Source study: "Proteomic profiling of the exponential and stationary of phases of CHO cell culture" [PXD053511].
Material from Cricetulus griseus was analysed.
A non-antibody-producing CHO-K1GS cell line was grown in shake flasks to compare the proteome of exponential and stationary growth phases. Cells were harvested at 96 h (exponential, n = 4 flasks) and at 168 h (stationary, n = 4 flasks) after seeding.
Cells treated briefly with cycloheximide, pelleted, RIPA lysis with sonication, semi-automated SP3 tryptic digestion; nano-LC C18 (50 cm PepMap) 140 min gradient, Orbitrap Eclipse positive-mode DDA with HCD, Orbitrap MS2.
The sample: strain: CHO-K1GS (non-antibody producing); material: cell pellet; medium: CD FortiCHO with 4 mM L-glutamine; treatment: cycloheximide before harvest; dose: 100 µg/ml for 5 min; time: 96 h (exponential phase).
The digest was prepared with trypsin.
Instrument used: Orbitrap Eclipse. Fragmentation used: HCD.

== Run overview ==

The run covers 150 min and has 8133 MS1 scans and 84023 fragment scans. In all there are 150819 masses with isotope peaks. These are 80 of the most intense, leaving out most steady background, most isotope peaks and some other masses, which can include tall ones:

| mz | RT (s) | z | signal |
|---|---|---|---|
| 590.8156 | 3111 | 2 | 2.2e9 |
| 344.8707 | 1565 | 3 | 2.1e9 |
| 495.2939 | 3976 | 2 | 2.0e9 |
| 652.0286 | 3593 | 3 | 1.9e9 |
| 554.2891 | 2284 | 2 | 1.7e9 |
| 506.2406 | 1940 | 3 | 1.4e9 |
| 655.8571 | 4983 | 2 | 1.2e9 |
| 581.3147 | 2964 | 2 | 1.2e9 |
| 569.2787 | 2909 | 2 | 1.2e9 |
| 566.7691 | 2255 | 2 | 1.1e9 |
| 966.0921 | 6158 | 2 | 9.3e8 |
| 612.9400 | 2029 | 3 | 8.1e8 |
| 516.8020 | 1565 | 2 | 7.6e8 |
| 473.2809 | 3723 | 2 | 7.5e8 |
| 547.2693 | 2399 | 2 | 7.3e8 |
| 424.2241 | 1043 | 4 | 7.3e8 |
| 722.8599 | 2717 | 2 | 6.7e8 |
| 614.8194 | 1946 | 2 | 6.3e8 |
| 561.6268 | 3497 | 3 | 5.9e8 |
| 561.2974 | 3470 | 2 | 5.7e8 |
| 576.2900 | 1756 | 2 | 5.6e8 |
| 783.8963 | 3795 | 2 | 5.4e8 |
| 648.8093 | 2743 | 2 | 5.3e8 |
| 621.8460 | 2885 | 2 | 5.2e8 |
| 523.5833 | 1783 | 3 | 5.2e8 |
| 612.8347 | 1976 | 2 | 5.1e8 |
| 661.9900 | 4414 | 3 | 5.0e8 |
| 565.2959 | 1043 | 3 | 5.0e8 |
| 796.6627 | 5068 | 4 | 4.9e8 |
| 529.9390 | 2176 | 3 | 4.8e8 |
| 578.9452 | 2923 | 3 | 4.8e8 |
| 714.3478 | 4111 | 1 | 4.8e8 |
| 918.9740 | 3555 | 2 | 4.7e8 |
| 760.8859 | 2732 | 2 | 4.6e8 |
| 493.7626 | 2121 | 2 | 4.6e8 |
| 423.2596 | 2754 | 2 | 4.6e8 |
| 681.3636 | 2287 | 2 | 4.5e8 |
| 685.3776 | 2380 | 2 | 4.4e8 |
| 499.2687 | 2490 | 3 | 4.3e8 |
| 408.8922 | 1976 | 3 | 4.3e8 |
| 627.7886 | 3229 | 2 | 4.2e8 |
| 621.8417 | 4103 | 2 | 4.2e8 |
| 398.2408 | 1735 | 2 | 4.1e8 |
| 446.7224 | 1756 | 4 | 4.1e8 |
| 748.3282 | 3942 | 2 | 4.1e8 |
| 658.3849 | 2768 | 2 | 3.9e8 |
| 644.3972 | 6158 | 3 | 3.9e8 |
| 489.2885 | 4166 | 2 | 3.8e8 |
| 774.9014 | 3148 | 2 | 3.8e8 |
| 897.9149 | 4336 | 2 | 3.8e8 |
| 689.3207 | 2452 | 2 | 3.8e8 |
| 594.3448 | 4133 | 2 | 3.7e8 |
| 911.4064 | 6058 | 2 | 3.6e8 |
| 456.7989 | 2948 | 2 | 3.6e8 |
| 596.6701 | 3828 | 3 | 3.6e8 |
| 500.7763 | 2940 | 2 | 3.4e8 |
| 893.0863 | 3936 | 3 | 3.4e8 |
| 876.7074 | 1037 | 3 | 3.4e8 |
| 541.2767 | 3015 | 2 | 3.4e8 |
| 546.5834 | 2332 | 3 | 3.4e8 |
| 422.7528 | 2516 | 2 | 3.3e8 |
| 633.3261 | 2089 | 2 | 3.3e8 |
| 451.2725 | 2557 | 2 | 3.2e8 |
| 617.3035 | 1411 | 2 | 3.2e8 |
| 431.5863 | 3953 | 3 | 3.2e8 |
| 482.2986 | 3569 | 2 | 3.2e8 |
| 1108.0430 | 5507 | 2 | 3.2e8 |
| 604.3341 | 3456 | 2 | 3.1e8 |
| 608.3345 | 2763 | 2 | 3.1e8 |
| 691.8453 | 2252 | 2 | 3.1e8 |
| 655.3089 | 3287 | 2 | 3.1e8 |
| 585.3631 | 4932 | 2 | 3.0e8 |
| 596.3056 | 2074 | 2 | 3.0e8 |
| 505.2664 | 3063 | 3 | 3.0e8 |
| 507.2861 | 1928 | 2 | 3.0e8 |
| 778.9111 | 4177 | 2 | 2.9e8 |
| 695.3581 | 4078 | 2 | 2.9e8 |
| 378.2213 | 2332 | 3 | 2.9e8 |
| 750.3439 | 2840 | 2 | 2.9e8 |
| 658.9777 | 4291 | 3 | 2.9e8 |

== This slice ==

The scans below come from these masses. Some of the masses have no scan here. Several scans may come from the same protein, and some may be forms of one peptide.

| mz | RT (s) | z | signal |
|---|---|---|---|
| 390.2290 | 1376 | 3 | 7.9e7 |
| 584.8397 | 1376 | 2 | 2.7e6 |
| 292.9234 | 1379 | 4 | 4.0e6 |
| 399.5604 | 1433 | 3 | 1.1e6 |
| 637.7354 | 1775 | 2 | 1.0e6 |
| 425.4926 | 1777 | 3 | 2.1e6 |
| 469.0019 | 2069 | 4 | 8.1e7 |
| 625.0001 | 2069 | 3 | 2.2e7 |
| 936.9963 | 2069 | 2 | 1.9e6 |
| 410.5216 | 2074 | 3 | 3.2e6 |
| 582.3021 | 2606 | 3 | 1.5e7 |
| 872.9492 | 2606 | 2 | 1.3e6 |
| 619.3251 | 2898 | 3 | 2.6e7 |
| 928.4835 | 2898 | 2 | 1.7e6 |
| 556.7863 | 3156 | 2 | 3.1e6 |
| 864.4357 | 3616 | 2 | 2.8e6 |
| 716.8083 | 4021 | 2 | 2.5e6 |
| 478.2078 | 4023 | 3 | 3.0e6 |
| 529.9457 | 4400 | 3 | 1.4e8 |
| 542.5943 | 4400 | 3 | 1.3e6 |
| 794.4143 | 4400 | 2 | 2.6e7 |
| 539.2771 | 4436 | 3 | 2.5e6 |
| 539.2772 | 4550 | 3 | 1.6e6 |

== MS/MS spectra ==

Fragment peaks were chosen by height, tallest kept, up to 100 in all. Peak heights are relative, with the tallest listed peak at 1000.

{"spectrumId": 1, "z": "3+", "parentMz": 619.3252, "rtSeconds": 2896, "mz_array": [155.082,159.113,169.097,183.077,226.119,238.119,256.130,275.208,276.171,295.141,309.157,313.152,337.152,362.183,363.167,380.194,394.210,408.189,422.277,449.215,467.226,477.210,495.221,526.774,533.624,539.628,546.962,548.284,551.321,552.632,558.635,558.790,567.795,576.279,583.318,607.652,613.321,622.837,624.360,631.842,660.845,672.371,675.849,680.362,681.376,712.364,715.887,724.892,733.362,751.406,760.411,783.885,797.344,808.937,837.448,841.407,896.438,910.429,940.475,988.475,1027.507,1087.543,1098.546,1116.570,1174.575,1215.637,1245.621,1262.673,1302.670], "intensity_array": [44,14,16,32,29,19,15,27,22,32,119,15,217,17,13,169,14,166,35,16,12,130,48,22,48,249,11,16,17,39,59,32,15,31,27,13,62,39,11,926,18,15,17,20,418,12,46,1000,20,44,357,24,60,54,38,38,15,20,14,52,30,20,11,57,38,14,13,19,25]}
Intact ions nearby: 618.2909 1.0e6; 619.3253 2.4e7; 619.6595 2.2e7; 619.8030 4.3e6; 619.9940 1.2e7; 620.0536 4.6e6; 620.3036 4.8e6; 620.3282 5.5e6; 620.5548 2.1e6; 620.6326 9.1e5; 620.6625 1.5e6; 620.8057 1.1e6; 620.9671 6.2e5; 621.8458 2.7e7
Annotated peaks:
275.208: y2 +KK
422.277: y3 +F
551.321: y4 +E
680.362: y5 +E
896.438: y7 +SE
526.774: y8^2 +R
583.318: y9^2 +L
1262.673: y10 +P
631.842: y10^2
681.376: y11^2 +V
724.892: y12^2 +S
760.411: y13^2 +A
808.937: y14^2 +P
539.628: y14^3
837.448: y15^2 +G
558.635: y15^3
183.077: b2 +[Gln->pyro-Glu]-QA
337.152: b4 +GP
408.189: b5 +A
495.221: b6 +S
622.837: y10-H2O^2
672.371: y11-H2O^2
715.887: y12-H2O^2
751.406: y13-H2O^2
477.210: b6-H2O
576.279: b7-H2O
155.082: a2
309.157: a4
380.194: a5
467.226: a6
613.321: p-H2O^3
169.097: internal PA
226.119: internal AGP
238.119: internal PAS-H2O
256.130: internal PAS
276.171: internal FK
313.152: internal GPAS
712.364: internal PLRSEE
Best candidate: [Gln->pyro-Glu]-QAGPASVPLRSEEEFKK [confident]
From: Protein disulfide-isomerase (A0A8C2LPG3)

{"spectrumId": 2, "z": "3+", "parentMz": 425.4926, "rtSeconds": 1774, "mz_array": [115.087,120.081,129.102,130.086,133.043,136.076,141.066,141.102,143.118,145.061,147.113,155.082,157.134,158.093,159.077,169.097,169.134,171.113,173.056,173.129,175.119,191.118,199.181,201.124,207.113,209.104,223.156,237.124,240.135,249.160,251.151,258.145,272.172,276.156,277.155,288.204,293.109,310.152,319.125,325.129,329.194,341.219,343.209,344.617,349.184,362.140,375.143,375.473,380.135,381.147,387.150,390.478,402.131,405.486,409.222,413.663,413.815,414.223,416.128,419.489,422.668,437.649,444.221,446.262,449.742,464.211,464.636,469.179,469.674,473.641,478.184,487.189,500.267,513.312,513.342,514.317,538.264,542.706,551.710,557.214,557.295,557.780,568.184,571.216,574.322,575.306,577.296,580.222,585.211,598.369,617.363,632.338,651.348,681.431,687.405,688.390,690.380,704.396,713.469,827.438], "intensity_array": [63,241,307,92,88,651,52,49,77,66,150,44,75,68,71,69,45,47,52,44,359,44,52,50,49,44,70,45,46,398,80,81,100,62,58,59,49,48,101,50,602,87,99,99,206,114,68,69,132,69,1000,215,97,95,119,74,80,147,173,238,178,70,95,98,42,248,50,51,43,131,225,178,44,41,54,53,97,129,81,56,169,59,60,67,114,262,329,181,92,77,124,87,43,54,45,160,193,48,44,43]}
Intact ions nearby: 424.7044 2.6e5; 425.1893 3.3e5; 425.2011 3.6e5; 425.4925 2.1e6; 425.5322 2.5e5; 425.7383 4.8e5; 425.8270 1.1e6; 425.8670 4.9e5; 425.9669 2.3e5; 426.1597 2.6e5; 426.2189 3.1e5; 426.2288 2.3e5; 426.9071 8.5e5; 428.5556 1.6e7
Annotated peaks:
175.119: y1 +R
272.172: y2 +P
329.194: y3 +G
387.150: y7^2
422.668: y8^2 +A
487.189: y9^2 +E
325.129: y9^3
551.710: y10^2 +E
580.222: y11^2 +G
173.056: b2 +DG
158.093: y1-NH3
413.663: y8-H2O^2
478.184: y9-H2O^2
542.706: y10-H2O^2
571.216: y11-H2O^2
145.061: a2
419.489: p-H2O^3
136.076: Y immonium
Best candidate: DGEEAGAYDGPR with a calcium ion in place of two protons (+37.947 Da); the site is not settled [probable]
From: Protein disulfide-isomerase (A0A8C2LPG3)

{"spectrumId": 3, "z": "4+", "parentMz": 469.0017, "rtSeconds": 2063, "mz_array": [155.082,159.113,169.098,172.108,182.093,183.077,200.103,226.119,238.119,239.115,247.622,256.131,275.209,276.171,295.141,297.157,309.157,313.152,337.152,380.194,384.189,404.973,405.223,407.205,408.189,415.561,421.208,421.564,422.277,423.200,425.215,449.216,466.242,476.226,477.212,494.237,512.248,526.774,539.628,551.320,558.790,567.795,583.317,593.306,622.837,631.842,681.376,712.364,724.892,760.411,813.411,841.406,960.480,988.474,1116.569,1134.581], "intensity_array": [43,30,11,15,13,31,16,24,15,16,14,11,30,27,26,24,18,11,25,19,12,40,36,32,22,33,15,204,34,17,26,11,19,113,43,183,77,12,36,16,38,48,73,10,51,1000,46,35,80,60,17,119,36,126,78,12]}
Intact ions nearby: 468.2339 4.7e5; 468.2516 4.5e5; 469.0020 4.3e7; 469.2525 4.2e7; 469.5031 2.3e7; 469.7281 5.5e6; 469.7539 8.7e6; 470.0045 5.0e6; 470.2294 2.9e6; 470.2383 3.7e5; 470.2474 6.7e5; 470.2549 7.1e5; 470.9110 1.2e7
Compared with scan 1, this peptide measures about 17.02 Da heavier. Recurring here: scan 1's y4, y8^2, y9^2, y10^2, y11^2, y12^2, y13^2 and y14^3. Shifted by that mass: that scan's b2 to 200.103, b5 to 425.215, b6 to 512.248.
Annotated peaks:
275.209: y2 +KK
422.277: y3 +F
551.320: y4 +E
526.774: y8^2
583.317: y9^2 +L
631.842: y10^2 +P
421.564: y10^3
681.376: y11^2 +V
724.892: y12^2 +S
760.411: y13^2 +A
539.628: y14^3 +P
404.973: y14^4
200.103: b2 +QA
425.215: b5 +GPA
512.248: b6 +S
622.837: y10-H2O^2
182.093: b2-H2O
183.077: b2-NH3
239.115: b3-H2O
337.152: b4-NH3
407.205: b5-H2O
408.189: b5-NH3
494.237: b6-H2O
593.306: b7-H2O
172.108: a2
155.082: internal GP
169.098: internal PA
226.119: internal AGP
238.119: internal PAS-H2O
256.131: internal PAS
276.171: internal FK
297.157: internal AGPA
313.152: internal GPAS
712.364: internal PLRSEE
405.223: y14^4 13C
Best candidate: QAGPASVPLRSEEEFKK [confident]
From: Protein disulfide-isomerase (A0A8C2LPG3)

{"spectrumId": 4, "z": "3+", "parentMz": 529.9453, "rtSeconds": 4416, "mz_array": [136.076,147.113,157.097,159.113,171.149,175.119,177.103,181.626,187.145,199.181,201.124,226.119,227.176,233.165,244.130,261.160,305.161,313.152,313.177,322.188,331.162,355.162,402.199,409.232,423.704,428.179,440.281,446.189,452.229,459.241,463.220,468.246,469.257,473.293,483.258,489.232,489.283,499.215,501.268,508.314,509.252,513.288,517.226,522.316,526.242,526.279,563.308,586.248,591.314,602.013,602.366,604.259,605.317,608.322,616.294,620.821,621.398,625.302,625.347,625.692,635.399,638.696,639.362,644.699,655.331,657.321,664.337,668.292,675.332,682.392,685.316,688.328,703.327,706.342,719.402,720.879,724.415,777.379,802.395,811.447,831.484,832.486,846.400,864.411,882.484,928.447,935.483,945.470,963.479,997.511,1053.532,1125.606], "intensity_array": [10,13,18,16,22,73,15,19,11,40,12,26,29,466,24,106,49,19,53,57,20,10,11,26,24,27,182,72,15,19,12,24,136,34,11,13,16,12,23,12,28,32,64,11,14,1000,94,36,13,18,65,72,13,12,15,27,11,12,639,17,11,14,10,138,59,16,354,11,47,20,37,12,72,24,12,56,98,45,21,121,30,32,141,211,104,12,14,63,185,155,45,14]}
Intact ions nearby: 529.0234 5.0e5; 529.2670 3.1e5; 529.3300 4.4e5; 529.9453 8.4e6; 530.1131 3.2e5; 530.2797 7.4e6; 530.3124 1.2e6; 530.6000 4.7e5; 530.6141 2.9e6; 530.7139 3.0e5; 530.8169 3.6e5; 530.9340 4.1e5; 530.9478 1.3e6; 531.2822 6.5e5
Annotated peaks:
175.119: y1 +R
322.188: y2 +F
469.257: y3 +F
526.279: y4 +G
625.347: y5 +V
313.177: y5^2
724.415: y6 +V
811.447: y7 +S
882.484: y8 +A
997.511: y9 +D
1125.606: y10 +K
563.308: y10^2
620.821: y11^2 +D
664.337: y12^2 +S
720.879: y13^2 +I
261.160: b2 +FI
463.220: b4 +SD
591.314: b5 +K
706.342: b6 +D
777.379: b7 +A
864.411: b8 +S
963.479: b9 +V
305.161: y2-NH3
452.229: y3-NH3
509.252: y4-NH3
608.322: y5-NH3
655.331: y12-H2O^2
688.328: b6-H2O
846.400: b8-H2O
423.704: b8-H2O^2
945.470: b9-H2O
233.165: a2
935.483: a9
157.097: internal VG
201.124: internal IS
244.130: internal DK
313.152: internal SDK-H2O
331.162: internal SDK
402.199: internal KDAS
446.189: internal SDKD
Best candidate: FISDKDASVVGFFR [confident]
From: Protein disulfide-isomerase (A0A8C2LPG3)

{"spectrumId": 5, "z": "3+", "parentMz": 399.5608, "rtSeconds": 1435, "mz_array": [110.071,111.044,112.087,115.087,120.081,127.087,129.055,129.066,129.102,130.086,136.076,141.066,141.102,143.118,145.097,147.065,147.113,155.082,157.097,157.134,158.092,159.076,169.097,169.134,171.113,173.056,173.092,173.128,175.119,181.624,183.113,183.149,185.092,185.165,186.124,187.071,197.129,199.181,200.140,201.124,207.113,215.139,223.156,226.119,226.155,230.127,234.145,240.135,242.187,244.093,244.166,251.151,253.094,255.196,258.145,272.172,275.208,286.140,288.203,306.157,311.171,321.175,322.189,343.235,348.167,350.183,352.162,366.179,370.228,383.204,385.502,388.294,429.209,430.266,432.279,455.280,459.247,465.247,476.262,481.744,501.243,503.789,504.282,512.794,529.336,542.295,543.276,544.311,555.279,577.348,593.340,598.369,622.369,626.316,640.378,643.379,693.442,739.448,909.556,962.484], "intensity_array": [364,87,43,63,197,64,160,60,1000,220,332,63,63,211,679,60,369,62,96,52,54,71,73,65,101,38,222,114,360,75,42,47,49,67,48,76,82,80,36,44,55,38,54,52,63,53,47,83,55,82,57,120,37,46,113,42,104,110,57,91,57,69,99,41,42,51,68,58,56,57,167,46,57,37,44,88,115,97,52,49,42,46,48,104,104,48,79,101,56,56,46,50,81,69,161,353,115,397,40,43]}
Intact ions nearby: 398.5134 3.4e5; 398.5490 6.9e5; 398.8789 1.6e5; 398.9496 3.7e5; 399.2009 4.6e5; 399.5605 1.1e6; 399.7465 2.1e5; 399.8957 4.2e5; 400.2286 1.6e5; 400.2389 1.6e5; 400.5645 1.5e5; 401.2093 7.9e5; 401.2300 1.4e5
Annotated peaks:
147.113: y1 +K
275.208: y2 +K
388.294: y3 +L
640.378: y5 +S[Formyl]H
739.448: y6 +V
370.228: y6^2
909.556: y8 +GI
455.280: y8^2
512.794: y9^2 +D
173.092: b2 +TA
129.102: y1-H2O
130.086: y1-NH3
622.369: y5-H2O
503.789: y9-H2O^2
504.282: y9-NH3^2
155.082: b2-H2O
145.097: a2
244.093: internal ADG
286.140: internal DGI
348.167: internal S[Formyl]HL-H2O
352.162: internal VS[Formyl]H
366.179: internal S[Formyl]HL
465.247: internal IVS[Formyl]H
110.071: H immonium
Best candidate: TADGIVS[Formyl]HLKK [probable]
From: Protein disulfide-isomerase (A0A8C2LPG3)

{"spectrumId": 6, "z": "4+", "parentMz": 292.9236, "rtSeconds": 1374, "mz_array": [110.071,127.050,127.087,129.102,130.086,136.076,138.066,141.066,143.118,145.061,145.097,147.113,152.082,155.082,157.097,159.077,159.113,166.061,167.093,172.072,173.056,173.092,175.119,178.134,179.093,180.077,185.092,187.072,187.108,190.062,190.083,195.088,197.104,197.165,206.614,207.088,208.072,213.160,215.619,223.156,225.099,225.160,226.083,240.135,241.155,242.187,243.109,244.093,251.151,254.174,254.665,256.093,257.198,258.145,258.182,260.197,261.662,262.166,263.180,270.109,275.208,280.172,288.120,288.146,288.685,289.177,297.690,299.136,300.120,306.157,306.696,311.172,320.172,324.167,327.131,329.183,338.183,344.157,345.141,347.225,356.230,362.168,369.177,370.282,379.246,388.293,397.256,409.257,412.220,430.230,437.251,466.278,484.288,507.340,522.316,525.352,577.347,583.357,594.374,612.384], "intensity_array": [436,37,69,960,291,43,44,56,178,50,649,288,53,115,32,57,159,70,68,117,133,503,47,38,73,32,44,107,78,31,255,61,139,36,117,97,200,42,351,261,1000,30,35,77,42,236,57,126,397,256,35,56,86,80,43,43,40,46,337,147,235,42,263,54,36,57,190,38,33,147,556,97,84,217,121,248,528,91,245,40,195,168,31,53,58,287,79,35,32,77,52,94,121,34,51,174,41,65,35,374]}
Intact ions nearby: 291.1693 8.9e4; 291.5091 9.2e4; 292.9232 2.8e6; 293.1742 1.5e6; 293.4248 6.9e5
Compared with scan 5, this peptide measures about 28.00 Da lighter. Shared peaks include that scan's b2, y1, y2 and y3. Moved by the same mass, divided by the ion's charge: that scan's y5 to 612.384, y6^2 to 356.230.
Annotated peaks:
147.113: y1 +K
275.208: y2 +K
388.293: y3 +L
525.352: y4 +H
263.180: y4^2
612.384: y5 +S
306.696: y5^2
356.230: y6^2 +V
173.092: b2 +TA
288.120: b3 +D
345.141: b4 +G
129.102: y1-H2O
130.086: y1-NH3
257.198: y2-H2O
258.182: y2-NH3
370.282: y3-H2O
507.340: y4-H2O
254.665: y4-NH3^2
594.374: y5-H2O
297.690: y5-H2O^2
347.225: y6-H2O^2
155.082: b2-H2O
270.109: b3-H2O
327.131: b4-H2O
145.097: a2
244.093: internal ADG
306.157: internal VSH-H2O
320.172: internal SHL-H2O
324.167: internal VSH
338.183: internal SHL
379.246: internal HLK
437.251: internal IVSH
466.278: internal SHLK
110.071: H immonium
Best candidate: TADGIVSHLKK [confident]
From: Protein disulfide-isomerase (A0A8C2LPG3)

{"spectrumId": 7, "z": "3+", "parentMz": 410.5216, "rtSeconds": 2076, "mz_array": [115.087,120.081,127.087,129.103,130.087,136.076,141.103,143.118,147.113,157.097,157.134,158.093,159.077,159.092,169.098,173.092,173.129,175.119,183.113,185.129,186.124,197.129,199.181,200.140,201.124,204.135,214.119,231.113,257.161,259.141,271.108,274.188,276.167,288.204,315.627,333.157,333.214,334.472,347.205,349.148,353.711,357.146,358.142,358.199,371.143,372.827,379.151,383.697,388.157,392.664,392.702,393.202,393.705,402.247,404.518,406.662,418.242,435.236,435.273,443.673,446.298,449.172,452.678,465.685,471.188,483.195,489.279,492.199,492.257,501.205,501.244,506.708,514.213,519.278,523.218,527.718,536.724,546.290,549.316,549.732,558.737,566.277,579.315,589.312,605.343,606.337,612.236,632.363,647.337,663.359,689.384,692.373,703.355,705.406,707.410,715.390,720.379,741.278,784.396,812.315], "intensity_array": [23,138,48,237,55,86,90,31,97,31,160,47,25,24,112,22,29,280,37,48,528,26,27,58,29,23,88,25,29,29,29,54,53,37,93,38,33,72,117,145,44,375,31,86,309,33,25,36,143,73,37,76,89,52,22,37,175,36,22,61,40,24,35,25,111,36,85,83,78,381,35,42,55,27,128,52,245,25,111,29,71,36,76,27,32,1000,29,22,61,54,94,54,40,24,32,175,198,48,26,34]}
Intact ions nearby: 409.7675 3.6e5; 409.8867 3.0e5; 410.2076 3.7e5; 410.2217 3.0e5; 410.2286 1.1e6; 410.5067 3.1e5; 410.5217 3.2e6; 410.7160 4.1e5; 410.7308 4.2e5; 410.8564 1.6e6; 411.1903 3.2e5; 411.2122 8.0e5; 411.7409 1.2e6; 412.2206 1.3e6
Annotated peaks:
175.119: y1 +R
276.167: y2 +T
347.205: y3 +A
418.242: y4 +A
489.279: y5 +A
523.218: y9^2
349.148: y9^3
558.737: y10^2 +A
372.827: y10^3
185.129: b2 +LA
449.172: b4 +PE[Cation:Ca]
612.236: b5 +Y
741.278: b6 +E
812.315: b7 +A
158.093: y1-NH3
259.141: y2-NH3
465.685: y8-H2O^2
514.213: y9-H2O^2
549.732: y10-H2O^2
157.134: a2
404.518: p-H2O^3
136.076: Y immonium
Best candidate: LAPEYEAAATR with a calcium ion in place of two protons (+37.947 Da) (unlocalised) [probable]
From: Protein disulfide-isomerase (A0A8C2LPG3)

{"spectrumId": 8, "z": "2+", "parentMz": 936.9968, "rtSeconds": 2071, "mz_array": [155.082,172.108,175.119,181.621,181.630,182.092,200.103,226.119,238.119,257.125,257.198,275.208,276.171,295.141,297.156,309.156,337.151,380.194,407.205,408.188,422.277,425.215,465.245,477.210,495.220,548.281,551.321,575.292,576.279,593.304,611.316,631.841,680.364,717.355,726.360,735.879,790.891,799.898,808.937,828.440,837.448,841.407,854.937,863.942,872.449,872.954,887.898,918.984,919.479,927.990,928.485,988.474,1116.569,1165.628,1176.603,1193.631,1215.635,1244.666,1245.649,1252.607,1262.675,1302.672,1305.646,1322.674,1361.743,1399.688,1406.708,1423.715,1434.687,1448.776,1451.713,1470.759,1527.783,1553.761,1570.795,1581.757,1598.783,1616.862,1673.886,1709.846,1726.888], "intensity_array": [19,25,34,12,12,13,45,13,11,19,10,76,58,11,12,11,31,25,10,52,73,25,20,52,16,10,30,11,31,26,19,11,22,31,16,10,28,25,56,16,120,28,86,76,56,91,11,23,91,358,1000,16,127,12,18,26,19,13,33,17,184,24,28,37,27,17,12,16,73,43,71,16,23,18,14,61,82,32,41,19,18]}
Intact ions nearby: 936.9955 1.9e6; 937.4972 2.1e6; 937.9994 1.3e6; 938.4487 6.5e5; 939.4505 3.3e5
Same neutral mass as scan 3, in a different charge state and at about the same time. The peaks in common include that scan's b2, b5, y2, y3, y4 and y10^2.
Annotated peaks:
275.208: y2 +KK
422.277: y3 +F
551.321: y4 +E
680.364: y5 +E
1165.628: y9
1262.675: y10 +P
631.841: y10^2
1361.743: y11 +V
1448.776: y12 +S
1616.862: y14 +PA
808.937: y14^2
1673.886: y15 +G
837.448: y15^2
200.103: b2 +QA
257.125: b3 +G
425.215: b5 +PA
611.316: b7 +SV
1193.631: b12
1322.674: b13 +E
1451.713: b14 +E
726.360: b14^2
1598.783: b15 +F
799.898: b15^2
1726.888: b16 +K
863.942: b16^2
257.198: y2-H2O
1244.666: y10-H2O
1245.649: y10-NH3
828.440: y15-H2O^2
182.092: b2-H2O
337.151: b4-NH3
407.205: b5-H2O
408.188: b5-NH3
495.220: b6-NH3
593.304: b7-H2O
1176.603: b12-NH3
1305.646: b13-NH3
1434.687: b14-NH3
717.355: b14-H2O^2
1581.757: b15-NH3
790.891: b15-H2O^2
1709.846: b16-NH3
854.937: b16-H2O^2
172.108: a2
1423.715: a14
1570.795: a15
927.990: p-H2O^2
928.485: p-NH3^2
155.082: internal GP
226.119: internal AGP
276.171: internal FK
297.156: internal AGPA
Best candidate: QAGPASVPLRSEEEFKK [confident]
From: Protein disulfide-isomerase (A0A8C2LPG3)

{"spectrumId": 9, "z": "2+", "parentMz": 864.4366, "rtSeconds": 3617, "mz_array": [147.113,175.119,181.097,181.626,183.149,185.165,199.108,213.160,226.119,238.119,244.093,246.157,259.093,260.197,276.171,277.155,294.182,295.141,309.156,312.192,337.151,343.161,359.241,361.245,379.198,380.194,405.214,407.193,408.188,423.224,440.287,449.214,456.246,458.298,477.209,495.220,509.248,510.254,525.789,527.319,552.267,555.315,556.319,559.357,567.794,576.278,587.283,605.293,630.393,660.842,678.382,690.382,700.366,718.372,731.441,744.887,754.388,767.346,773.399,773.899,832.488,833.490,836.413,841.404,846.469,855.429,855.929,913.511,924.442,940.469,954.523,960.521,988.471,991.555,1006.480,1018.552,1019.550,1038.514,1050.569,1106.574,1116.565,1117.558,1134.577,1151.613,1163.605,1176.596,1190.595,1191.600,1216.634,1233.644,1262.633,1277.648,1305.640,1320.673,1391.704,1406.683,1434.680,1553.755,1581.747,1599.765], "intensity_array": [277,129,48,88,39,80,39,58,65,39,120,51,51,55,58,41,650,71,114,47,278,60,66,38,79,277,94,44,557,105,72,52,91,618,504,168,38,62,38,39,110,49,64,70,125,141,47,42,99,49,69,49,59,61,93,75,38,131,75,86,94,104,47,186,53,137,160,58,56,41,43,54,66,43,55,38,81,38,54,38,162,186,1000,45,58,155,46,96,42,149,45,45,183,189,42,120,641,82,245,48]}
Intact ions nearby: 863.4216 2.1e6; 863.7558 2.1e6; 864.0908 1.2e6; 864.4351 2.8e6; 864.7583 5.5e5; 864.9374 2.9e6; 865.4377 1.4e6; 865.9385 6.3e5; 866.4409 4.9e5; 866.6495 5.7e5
Relative to scan 1, the neutral mass is about 128.10 Da lighter. Recurring here: scan 1's b4, b5 and b6. Shifted by that mass: that scan's y2 to 147.113 (y1 here), y3 to 294.182 (y2 here), y4 to 423.224 (y3 here), y5 to 552.267 (y4 here), y10 to 1134.577 (y9 here).
Annotated peaks:
147.113: y1 +K
294.182: y2 +F
423.224: y3 +E
552.267: y4 +E
924.442: y7 +RSE
1134.577: y9 +PL
567.794: y9^2
1233.644: y10 +V
1320.673: y11 +S
660.842: y11^2
1391.704: y12 +A
744.887: y13^2 +P
773.399: y14^2 +G
337.151: b4
408.188: b5 +A
495.220: b6 +S
960.521: b10
1176.596: b12 +SE
1305.640: b13 +E
1434.680: b14 +E
1581.747: b15 +F
276.171: y2-H2O
277.155: y2-NH3
405.214: y3-H2O
510.254: y8-H2O^2
1116.565: y9-H2O
1117.558: y9-NH3
1216.634: y10-NH3
477.209: b6-H2O
576.278: b7-H2O
309.156: a4
380.194: a5
1277.648: a13
1406.683: a14
1553.755: a15
855.429: p-H2O^2
855.929: p-NH3^2
226.119: internal AGP
259.093: internal EE
773.899: y14^2 13C
Best candidate: [Gln->pyro-Glu]-QAGPASVPLRSEEEFK [confident]
From: Protein disulfide-isomerase (A0A8C2LPG3)

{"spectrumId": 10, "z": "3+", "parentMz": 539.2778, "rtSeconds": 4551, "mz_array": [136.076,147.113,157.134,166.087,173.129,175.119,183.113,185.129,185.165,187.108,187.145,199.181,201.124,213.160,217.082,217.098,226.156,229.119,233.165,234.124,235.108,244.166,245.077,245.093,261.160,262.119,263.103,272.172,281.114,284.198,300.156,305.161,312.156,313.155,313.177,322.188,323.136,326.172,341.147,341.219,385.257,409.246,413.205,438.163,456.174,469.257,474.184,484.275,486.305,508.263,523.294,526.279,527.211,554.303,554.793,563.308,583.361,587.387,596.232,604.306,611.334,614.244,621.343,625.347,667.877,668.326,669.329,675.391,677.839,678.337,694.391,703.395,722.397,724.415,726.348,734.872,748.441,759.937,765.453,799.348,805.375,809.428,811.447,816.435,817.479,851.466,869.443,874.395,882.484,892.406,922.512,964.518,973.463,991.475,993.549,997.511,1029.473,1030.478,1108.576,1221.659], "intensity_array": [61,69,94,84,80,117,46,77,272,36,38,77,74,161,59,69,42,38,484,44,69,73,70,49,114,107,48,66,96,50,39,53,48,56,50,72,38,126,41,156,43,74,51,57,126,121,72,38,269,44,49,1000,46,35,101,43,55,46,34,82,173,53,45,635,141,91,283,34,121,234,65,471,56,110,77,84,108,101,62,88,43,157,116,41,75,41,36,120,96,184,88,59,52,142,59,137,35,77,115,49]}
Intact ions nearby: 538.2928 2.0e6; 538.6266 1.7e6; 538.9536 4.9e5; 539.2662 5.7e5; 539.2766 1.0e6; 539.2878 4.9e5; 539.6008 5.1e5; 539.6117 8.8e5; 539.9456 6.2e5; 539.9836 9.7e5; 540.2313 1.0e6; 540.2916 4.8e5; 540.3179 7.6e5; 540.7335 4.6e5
Relative to scan 4, this peptide measures about 28.00 Da heavier. The peaks in common include that scan's y4, y5, y5^2, y6, y7, y8, y9 and y10^2. Shifted by that mass, divided by the ion's charge: scan 4's b7 to 805.375, b8 to 892.406, b9 to 991.475, y12^2 to 678.337, y13^2 to 734.872.
Annotated peaks:
175.119: y1 +R
322.188: y2 +F
469.257: y3 +F
526.279: y4 +G
625.347: y5 +V
313.177: y5^2
724.415: y6 +V
811.447: y7 +S
882.484: y8 +A
997.511: y9 +D
563.308: y10^2 +K
678.337: y12^2 +S[Formyl]D
734.872: y13^2 +I
261.160: b2 +FI
805.375: b7
892.406: b8 +S
991.475: b9 +V
305.161: y2-NH3
1108.576: y10-NH3
554.303: y10-H2O^2
554.793: y10-NH3^2
669.329: y12-H2O^2
874.395: b8-H2O
973.463: b9-H2O
233.165: a2
187.108: internal SV
201.124: internal IS[Formyl]-CO
229.119: internal IS[Formyl]
474.184: internal S[Formyl]DKD
Best candidate: FIS[Formyl]DKDASVVGFFR [probable]
From: Protein disulfide-isomerase (A0A8C2LPG3)

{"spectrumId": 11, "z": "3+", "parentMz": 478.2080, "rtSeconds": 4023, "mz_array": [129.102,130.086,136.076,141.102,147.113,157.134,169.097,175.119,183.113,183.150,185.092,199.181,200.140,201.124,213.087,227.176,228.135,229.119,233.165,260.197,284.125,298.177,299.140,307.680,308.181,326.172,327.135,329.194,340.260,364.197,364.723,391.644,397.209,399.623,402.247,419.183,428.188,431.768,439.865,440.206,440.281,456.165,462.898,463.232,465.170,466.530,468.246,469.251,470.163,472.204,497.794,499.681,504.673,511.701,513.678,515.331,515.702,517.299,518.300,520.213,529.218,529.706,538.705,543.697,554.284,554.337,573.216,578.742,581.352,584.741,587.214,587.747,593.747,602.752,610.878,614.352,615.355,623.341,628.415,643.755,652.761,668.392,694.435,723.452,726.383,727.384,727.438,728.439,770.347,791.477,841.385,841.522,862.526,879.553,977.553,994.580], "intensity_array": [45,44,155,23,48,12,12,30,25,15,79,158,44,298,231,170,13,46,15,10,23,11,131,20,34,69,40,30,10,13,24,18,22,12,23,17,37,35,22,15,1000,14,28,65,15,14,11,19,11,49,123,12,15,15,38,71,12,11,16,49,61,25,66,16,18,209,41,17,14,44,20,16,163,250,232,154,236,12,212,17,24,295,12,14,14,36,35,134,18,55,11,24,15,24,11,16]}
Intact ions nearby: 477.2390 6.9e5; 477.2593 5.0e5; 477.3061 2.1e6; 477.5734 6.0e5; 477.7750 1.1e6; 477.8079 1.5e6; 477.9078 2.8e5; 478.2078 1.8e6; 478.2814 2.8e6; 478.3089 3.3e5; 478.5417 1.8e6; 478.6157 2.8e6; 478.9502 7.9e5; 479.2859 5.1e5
Annotated peaks:
147.113: y1 +K
260.197: y2 +L
428.188: y7^2
529.218: y9^2 +SD
602.752: y10^2 +F
439.865: y11^3 +L
229.119: b2 +DL
513.678: b9^2
587.214: b10^2 +F
643.755: b11^2 +L
129.102: y1-H2O
130.086: y1-NH3
419.183: y7-H2O^2
520.213: y9-H2O^2
593.747: y10-H2O^2
504.673: b9-H2O^2
201.124: a2
472.204: p-H2O^3
Best candidate: DLFSDGHSEFLK and a calcium ion in place of two protons (+37.947 Da), position not fixed by the fragments [probable]
From: Protein disulfide-isomerase (A0A8C2LPG3)

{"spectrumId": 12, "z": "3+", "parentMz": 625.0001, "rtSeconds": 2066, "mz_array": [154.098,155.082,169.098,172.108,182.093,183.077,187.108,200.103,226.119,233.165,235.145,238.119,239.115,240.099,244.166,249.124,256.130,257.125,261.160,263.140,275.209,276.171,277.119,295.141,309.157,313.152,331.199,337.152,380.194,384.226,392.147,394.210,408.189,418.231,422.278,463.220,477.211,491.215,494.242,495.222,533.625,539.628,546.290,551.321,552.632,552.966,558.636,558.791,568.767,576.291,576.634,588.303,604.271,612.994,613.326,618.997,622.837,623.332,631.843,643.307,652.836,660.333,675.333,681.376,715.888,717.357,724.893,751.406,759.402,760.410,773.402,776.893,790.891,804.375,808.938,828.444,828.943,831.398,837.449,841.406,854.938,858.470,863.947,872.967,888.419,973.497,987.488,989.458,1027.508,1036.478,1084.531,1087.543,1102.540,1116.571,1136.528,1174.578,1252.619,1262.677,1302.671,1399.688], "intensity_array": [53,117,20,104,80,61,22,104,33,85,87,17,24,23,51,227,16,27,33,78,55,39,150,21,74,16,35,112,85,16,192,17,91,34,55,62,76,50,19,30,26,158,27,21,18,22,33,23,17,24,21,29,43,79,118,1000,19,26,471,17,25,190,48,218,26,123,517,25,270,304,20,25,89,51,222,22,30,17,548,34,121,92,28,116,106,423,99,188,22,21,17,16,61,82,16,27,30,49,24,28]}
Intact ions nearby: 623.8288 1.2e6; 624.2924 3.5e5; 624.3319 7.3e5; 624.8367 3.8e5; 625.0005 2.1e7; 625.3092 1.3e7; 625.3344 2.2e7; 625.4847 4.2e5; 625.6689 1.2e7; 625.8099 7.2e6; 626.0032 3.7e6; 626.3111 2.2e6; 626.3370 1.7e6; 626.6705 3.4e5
The same neutral mass as scan 8, in a different charge state and at about the same time. The peaks in common include scan 8's b16^2, y2, y3, y4, y10, y10^2, y14^2 and y15^2.
Annotated peaks:
275.209: y2 +KK
422.278: y3 +F
551.321: y4 +E
1262.677: y10
631.843: y10^2
681.376: y11^2 +V
724.893: y12^2 +S
760.410: y13^2 +A
808.938: y14^2 +P
539.628: y14^3
837.449: y15^2 +G
558.636: y15^3
872.967: y16^2 +A
200.103: b2 +QA
257.125: b3 +G
863.947: b16^2
622.837: y10-H2O^2
623.332: y10-NH3^2
715.888: y12-H2O^2
751.406: y13-H2O^2
828.444: y15-H2O^2
828.943: y15-NH3^2
182.093: b2-H2O
183.077: b2-NH3
239.115: b3-H2O
240.099: b3-NH3
337.152: b4-NH3
408.189: b5-NH3
494.242: b6-H2O
495.222: b6-NH3
652.836: b13-H2O^2
717.357: b14-H2O^2
790.891: b15-H2O^2
854.938: b16-H2O^2
172.108: a2
618.997: p-H2O^3
155.082: internal GP
169.098: internal PA
187.108: internal SV
226.119: internal AGP
238.119: internal PAS-H2O
256.130: internal PAS
276.171: internal FK
313.152: internal GPAS
Best candidate: QAGPASVPLRSEEEFKK [confident]
From: Protein disulfide-isomerase (A0A8C2LPG3)
Probable second peptide in the scan: FEDVVNQSSPK (2+), giving y2 244.166, b2 277.119, y3 331.199, b3 392.147, y4 418.231, b4 491.215, y5 546.290, y6 660.333, y7 759.402, y8 858.470, y9 973.497, y10 1102.540

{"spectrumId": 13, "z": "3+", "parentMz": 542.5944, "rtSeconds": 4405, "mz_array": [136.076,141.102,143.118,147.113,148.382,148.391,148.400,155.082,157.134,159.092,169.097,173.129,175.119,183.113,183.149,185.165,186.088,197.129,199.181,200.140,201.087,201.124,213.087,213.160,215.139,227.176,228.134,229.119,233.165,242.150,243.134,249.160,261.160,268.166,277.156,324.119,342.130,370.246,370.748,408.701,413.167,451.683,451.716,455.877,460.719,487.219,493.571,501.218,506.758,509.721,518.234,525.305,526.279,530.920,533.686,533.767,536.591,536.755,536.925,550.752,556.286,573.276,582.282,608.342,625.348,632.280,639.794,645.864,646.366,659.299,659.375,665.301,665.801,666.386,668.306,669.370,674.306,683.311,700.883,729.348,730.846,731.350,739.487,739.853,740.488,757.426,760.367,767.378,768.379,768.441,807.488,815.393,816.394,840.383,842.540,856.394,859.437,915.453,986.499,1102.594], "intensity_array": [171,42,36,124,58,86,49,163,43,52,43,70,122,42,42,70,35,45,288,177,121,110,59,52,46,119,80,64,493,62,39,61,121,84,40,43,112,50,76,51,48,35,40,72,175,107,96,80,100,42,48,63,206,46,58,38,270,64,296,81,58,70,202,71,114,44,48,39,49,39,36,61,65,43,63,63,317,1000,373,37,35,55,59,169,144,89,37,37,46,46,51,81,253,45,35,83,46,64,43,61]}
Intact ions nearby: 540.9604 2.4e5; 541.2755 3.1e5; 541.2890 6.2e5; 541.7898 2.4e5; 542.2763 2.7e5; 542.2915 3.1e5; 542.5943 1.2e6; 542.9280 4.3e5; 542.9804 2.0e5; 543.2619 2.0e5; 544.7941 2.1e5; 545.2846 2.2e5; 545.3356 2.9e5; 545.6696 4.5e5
Compared with scan 4, this peptide measures about 37.95 Da heavier. Shared peaks include that scan's b2, y1, y4 and y5. Shifted by that mass, divided by the ion's charge: scan 4's y10^2 to 582.282, y11^2 to 639.794, y12^2 to 683.311, y13^2 to 739.853.
Annotated peaks:
175.119: y1 +R
526.279: y4 +GFF
625.348: y5 +V
518.234: y9^2
582.282: y10^2 +K
639.794: y11^2 +D
683.311: y12^2 +S
455.877: y12^3
739.853: y13^2 +I
493.571: y13^3
261.160: b2 +FI
451.683: b8^2
501.218: b9^2 +V
550.752: b10^2 +V
509.721: y9-NH3^2
573.276: y10-H2O^2
674.306: y12-H2O^2
730.846: y13-H2O^2
233.165: a2
536.591: p-H2O^3
536.925: p-H2O^3 13C
731.350: y13-H2O^2 13C
Best candidate: FISDKDASVVGFFR with a calcium ion in place of two protons (+37.947 Da) (unlocalised) [probable]
From: Protein disulfide-isomerase (A0A8C2LPG3)

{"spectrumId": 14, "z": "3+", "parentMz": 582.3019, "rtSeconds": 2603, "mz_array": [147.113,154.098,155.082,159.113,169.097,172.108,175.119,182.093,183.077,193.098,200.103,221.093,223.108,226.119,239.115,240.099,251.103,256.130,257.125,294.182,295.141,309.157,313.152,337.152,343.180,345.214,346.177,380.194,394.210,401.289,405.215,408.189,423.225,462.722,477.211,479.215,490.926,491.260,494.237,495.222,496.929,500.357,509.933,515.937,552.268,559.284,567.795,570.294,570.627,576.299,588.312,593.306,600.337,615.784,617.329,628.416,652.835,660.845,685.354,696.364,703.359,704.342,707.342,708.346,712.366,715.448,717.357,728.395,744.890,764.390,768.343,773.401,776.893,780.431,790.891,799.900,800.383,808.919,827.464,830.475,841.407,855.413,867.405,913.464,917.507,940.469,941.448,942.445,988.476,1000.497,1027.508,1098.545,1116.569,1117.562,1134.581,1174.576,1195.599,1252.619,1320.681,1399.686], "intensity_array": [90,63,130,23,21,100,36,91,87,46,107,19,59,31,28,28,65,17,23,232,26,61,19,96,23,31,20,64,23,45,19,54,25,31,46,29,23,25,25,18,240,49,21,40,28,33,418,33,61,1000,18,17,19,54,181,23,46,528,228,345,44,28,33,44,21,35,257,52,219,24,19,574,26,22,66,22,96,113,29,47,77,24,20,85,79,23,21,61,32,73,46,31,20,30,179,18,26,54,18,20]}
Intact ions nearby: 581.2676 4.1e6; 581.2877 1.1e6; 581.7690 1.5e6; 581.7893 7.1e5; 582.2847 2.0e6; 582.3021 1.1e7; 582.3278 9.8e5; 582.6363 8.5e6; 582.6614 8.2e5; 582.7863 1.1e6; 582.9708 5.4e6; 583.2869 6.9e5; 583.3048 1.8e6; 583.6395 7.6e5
Compared with scan 9, this peptide measures about 17.03 Da heavier. Shared peaks include scan 9's y3, y4, y9, y9^2, y11, y11^2, y13^2 and y14^2.
Annotated peaks:
147.113: y1 +K
294.182: y2 +F
423.225: y3 +E
552.268: y4 +E
768.343: y6 +SE
462.722: y7^2 +R
1134.581: y9 +PL
567.795: y9^2
617.329: y10^2 +V
1320.681: y11 +S
660.845: y11^2
696.364: y12^2 +A
744.890: y13^2 +P
496.929: y13^3
773.401: y14^2 +G
515.937: y14^3
808.919: y15^2 +A
200.103: b2 +QA
257.125: b3 +G
799.900: b15^2
405.215: y3-H2O
1116.569: y9-H2O
1117.562: y9-NH3
559.284: y9-NH3^2
764.390: y14-H2O^2
182.093: b2-H2O
183.077: b2-NH3
239.115: b3-H2O
240.099: b3-NH3
337.152: b4-NH3
408.189: b5-NH3
494.237: b6-H2O
495.222: b6-NH3
593.306: b7-H2O
588.312: b12-H2O^2
652.835: b13-H2O^2
717.357: b14-H2O^2
790.891: b15-H2O^2
172.108: a2
576.299: p-H2O^3
155.082: internal GP
169.097: internal PA
226.119: internal AGP
256.130: internal PAS
313.152: internal GPAS
712.366: internal PLRSEE
Best candidate: QAGPASVPLRSEEEFK [confident]
From: Protein disulfide-isomerase (A0A8C2LPG3)
Probable second peptide in the scan: YSLDPENPTK (2+), giving b2 251.103, y3 345.214, b4 479.215, y6 685.354, y7 800.383, y8 913.464, y9 1000.497

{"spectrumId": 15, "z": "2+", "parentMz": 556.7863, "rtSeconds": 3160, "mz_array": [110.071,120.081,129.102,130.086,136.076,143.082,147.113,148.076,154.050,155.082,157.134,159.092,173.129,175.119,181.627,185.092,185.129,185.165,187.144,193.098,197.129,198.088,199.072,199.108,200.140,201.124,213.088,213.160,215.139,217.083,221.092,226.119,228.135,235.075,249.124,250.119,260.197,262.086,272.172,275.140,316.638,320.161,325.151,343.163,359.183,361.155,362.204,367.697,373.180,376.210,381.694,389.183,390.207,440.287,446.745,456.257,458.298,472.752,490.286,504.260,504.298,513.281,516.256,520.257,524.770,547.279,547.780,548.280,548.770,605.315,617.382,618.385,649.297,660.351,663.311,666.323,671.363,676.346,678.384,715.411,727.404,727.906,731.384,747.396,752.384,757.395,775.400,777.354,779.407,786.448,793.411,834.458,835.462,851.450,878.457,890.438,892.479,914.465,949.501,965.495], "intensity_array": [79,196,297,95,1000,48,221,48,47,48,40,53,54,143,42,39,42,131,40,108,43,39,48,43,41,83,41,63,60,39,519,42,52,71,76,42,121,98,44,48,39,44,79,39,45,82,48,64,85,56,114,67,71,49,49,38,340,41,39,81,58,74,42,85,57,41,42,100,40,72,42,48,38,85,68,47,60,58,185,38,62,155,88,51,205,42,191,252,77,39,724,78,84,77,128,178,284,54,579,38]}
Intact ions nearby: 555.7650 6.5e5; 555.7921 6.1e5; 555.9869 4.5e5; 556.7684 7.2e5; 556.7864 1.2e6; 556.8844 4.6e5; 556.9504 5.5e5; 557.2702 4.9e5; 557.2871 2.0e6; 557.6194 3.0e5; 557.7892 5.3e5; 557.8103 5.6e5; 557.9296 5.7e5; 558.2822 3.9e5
Annotated peaks:
147.113: y1 +K
260.197: y2 +L
458.298: y4 +PT
678.384: y6 +GY
793.411: y7 +S[Formyl]
892.479: y8 +V
446.745: y8^2
949.501: y9 +G
221.092: b2 +YG
320.161: b3 +V
129.102: y1-H2O
130.086: y1-NH3
440.287: y4-H2O
775.400: y7-H2O
193.098: a2
547.780: p-H2O^2
187.144: internal TL-CO
197.129: internal TL-H2O
199.108: internal PT
215.139: internal TL
136.076: Y immonium
Best candidate: YGVS[Formyl]GYPTLK [probable]
From: Protein disulfide-isomerase (A0A8C2LPG3)

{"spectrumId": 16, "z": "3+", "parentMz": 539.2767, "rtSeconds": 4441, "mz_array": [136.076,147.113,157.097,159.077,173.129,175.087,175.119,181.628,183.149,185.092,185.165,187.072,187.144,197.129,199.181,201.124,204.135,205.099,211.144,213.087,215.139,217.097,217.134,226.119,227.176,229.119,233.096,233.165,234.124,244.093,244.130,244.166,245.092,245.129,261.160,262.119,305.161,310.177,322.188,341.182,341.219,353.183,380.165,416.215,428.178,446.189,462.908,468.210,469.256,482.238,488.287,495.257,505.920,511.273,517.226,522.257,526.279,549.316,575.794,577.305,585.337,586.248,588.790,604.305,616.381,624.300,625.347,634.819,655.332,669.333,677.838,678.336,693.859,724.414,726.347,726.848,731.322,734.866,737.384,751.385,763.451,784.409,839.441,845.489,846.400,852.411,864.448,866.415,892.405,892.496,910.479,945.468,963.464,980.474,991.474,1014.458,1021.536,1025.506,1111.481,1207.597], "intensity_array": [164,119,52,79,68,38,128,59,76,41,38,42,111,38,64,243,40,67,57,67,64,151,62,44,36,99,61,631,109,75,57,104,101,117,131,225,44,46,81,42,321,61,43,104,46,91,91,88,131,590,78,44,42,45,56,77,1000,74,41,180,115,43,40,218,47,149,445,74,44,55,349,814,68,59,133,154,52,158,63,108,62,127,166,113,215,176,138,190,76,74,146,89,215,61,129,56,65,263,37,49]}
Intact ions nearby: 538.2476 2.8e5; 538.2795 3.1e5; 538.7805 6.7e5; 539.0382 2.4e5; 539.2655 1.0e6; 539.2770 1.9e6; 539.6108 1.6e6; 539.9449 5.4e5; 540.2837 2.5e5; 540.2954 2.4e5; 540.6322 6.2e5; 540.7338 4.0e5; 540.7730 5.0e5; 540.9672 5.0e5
Same precursor as scan 10, but 2 min earlier. A modification may sit on another residue here, which would move the fragments between the two sites. The peaks in common include scan 10's b9, y1, y2, y3, y4, y5, y6 and y12^2.
Annotated peaks:
175.119: y1 +R
322.188: y2 +F
469.256: y3 +F
526.279: y4 +G
625.347: y5 +V
724.414: y6 +V
839.441: y7 +S[Formyl]
910.479: y8 +A
1025.506: y9 +D
577.305: y10^2 +K
634.819: y11^2 +D
678.336: y12^2 +S
261.160: b2 +FI
892.405: b8
991.474: b9 +V
305.161: y2-NH3
669.333: y12-H2O^2
233.165: a2
446.189: internal SDKD
Best candidate: FISDKDAS[Formyl]VVGFFR [probable]
From: Protein disulfide-isomerase (A0A8C2LPG3)

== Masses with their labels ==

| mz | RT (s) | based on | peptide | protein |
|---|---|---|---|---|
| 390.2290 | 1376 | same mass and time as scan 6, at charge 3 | TADGIVSHLKK | Protein disulfide-isomerase (A0A8C2LPG3) |
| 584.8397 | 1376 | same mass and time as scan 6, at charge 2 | TADGIVSHLKK | Protein disulfide-isomerase (A0A8C2LPG3) |
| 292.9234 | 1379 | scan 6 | TADGIVSHLKK | Protein disulfide-isomerase (A0A8C2LPG3) |
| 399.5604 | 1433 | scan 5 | TADGIVS[Formyl]HLKK | Protein disulfide-isomerase (A0A8C2LPG3) |
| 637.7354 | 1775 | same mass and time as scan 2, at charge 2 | DGEEAGAYDGPR and a calcium ion in place of two protons (+37.947 Da), position not fixed by the fragments | Protein disulfide-isomerase (A0A8C2LPG3) |
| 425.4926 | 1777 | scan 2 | DGEEAGAYDGPR + a calcium ion in place of two protons (+37.947 Da) (site open) | Protein disulfide-isomerase (A0A8C2LPG3) |
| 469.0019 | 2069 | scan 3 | QAGPASVPLRSEEEFKK | Protein disulfide-isomerase (A0A8C2LPG3) |
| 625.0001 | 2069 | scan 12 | QAGPASVPLRSEEEFKK | Protein disulfide-isomerase (A0A8C2LPG3) |
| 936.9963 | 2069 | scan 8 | QAGPASVPLRSEEEFKK | Protein disulfide-isomerase (A0A8C2LPG3) |
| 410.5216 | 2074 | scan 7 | LAPEYEAAATR, carrying a calcium ion in place of two protons (+37.947 Da) at an undetermined site | Protein disulfide-isomerase (A0A8C2LPG3) |
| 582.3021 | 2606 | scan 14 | QAGPASVPLRSEEEFK | Protein disulfide-isomerase (A0A8C2LPG3) |
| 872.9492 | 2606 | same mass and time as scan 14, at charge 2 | QAGPASVPLRSEEEFK | Protein disulfide-isomerase (A0A8C2LPG3) |
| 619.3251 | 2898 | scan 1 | [Gln->pyro-Glu]-QAGPASVPLRSEEEFKK | Protein disulfide-isomerase (A0A8C2LPG3) |
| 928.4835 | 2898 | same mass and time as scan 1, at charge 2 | [Gln->pyro-Glu]-QAGPASVPLRSEEEFKK | Protein disulfide-isomerase (A0A8C2LPG3) |
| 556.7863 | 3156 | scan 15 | YGVS[Formyl]GYPTLK | Protein disulfide-isomerase (A0A8C2LPG3) |
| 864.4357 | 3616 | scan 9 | [Gln->pyro-Glu]-QAGPASVPLRSEEEFK | Protein disulfide-isomerase (A0A8C2LPG3) |
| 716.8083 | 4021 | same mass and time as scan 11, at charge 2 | DLFSDGHSEFLK and a calcium ion in place of two protons (+37.947 Da), position not fixed by the fragments | Protein disulfide-isomerase (A0A8C2LPG3) |
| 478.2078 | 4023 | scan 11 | DLFSDGHSEFLK + a calcium ion in place of two protons (+37.947 Da) (site open) | Protein disulfide-isomerase (A0A8C2LPG3) |
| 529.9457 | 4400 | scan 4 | FISDKDASVVGFFR | Protein disulfide-isomerase (A0A8C2LPG3) |
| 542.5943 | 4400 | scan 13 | FISDKDASVVGFFR plus a calcium ion in place of two protons (+37.947 Da), site not determined | Protein disulfide-isomerase (A0A8C2LPG3) |
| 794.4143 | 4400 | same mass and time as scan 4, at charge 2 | FISDKDASVVGFFR | Protein disulfide-isomerase (A0A8C2LPG3) |
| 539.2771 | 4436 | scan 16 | FISDKDAS[Formyl]VVGFFR | Protein disulfide-isomerase (A0A8C2LPG3) |
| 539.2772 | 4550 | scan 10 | FIS[Formyl]DKDASVVGFFR | Protein disulfide-isomerase (A0A8C2LPG3) |

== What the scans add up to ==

- Scans 1, 2, 3, 4, 5, 6, 7, 8, 9, 10, 11, 12, 13, 14, 15 and 16: 8 peptides of Protein disulfide-isomerase (A0A8C2LPG3). These scans cover residues 63-73, 95-104 and 108-173 of its 505 residues.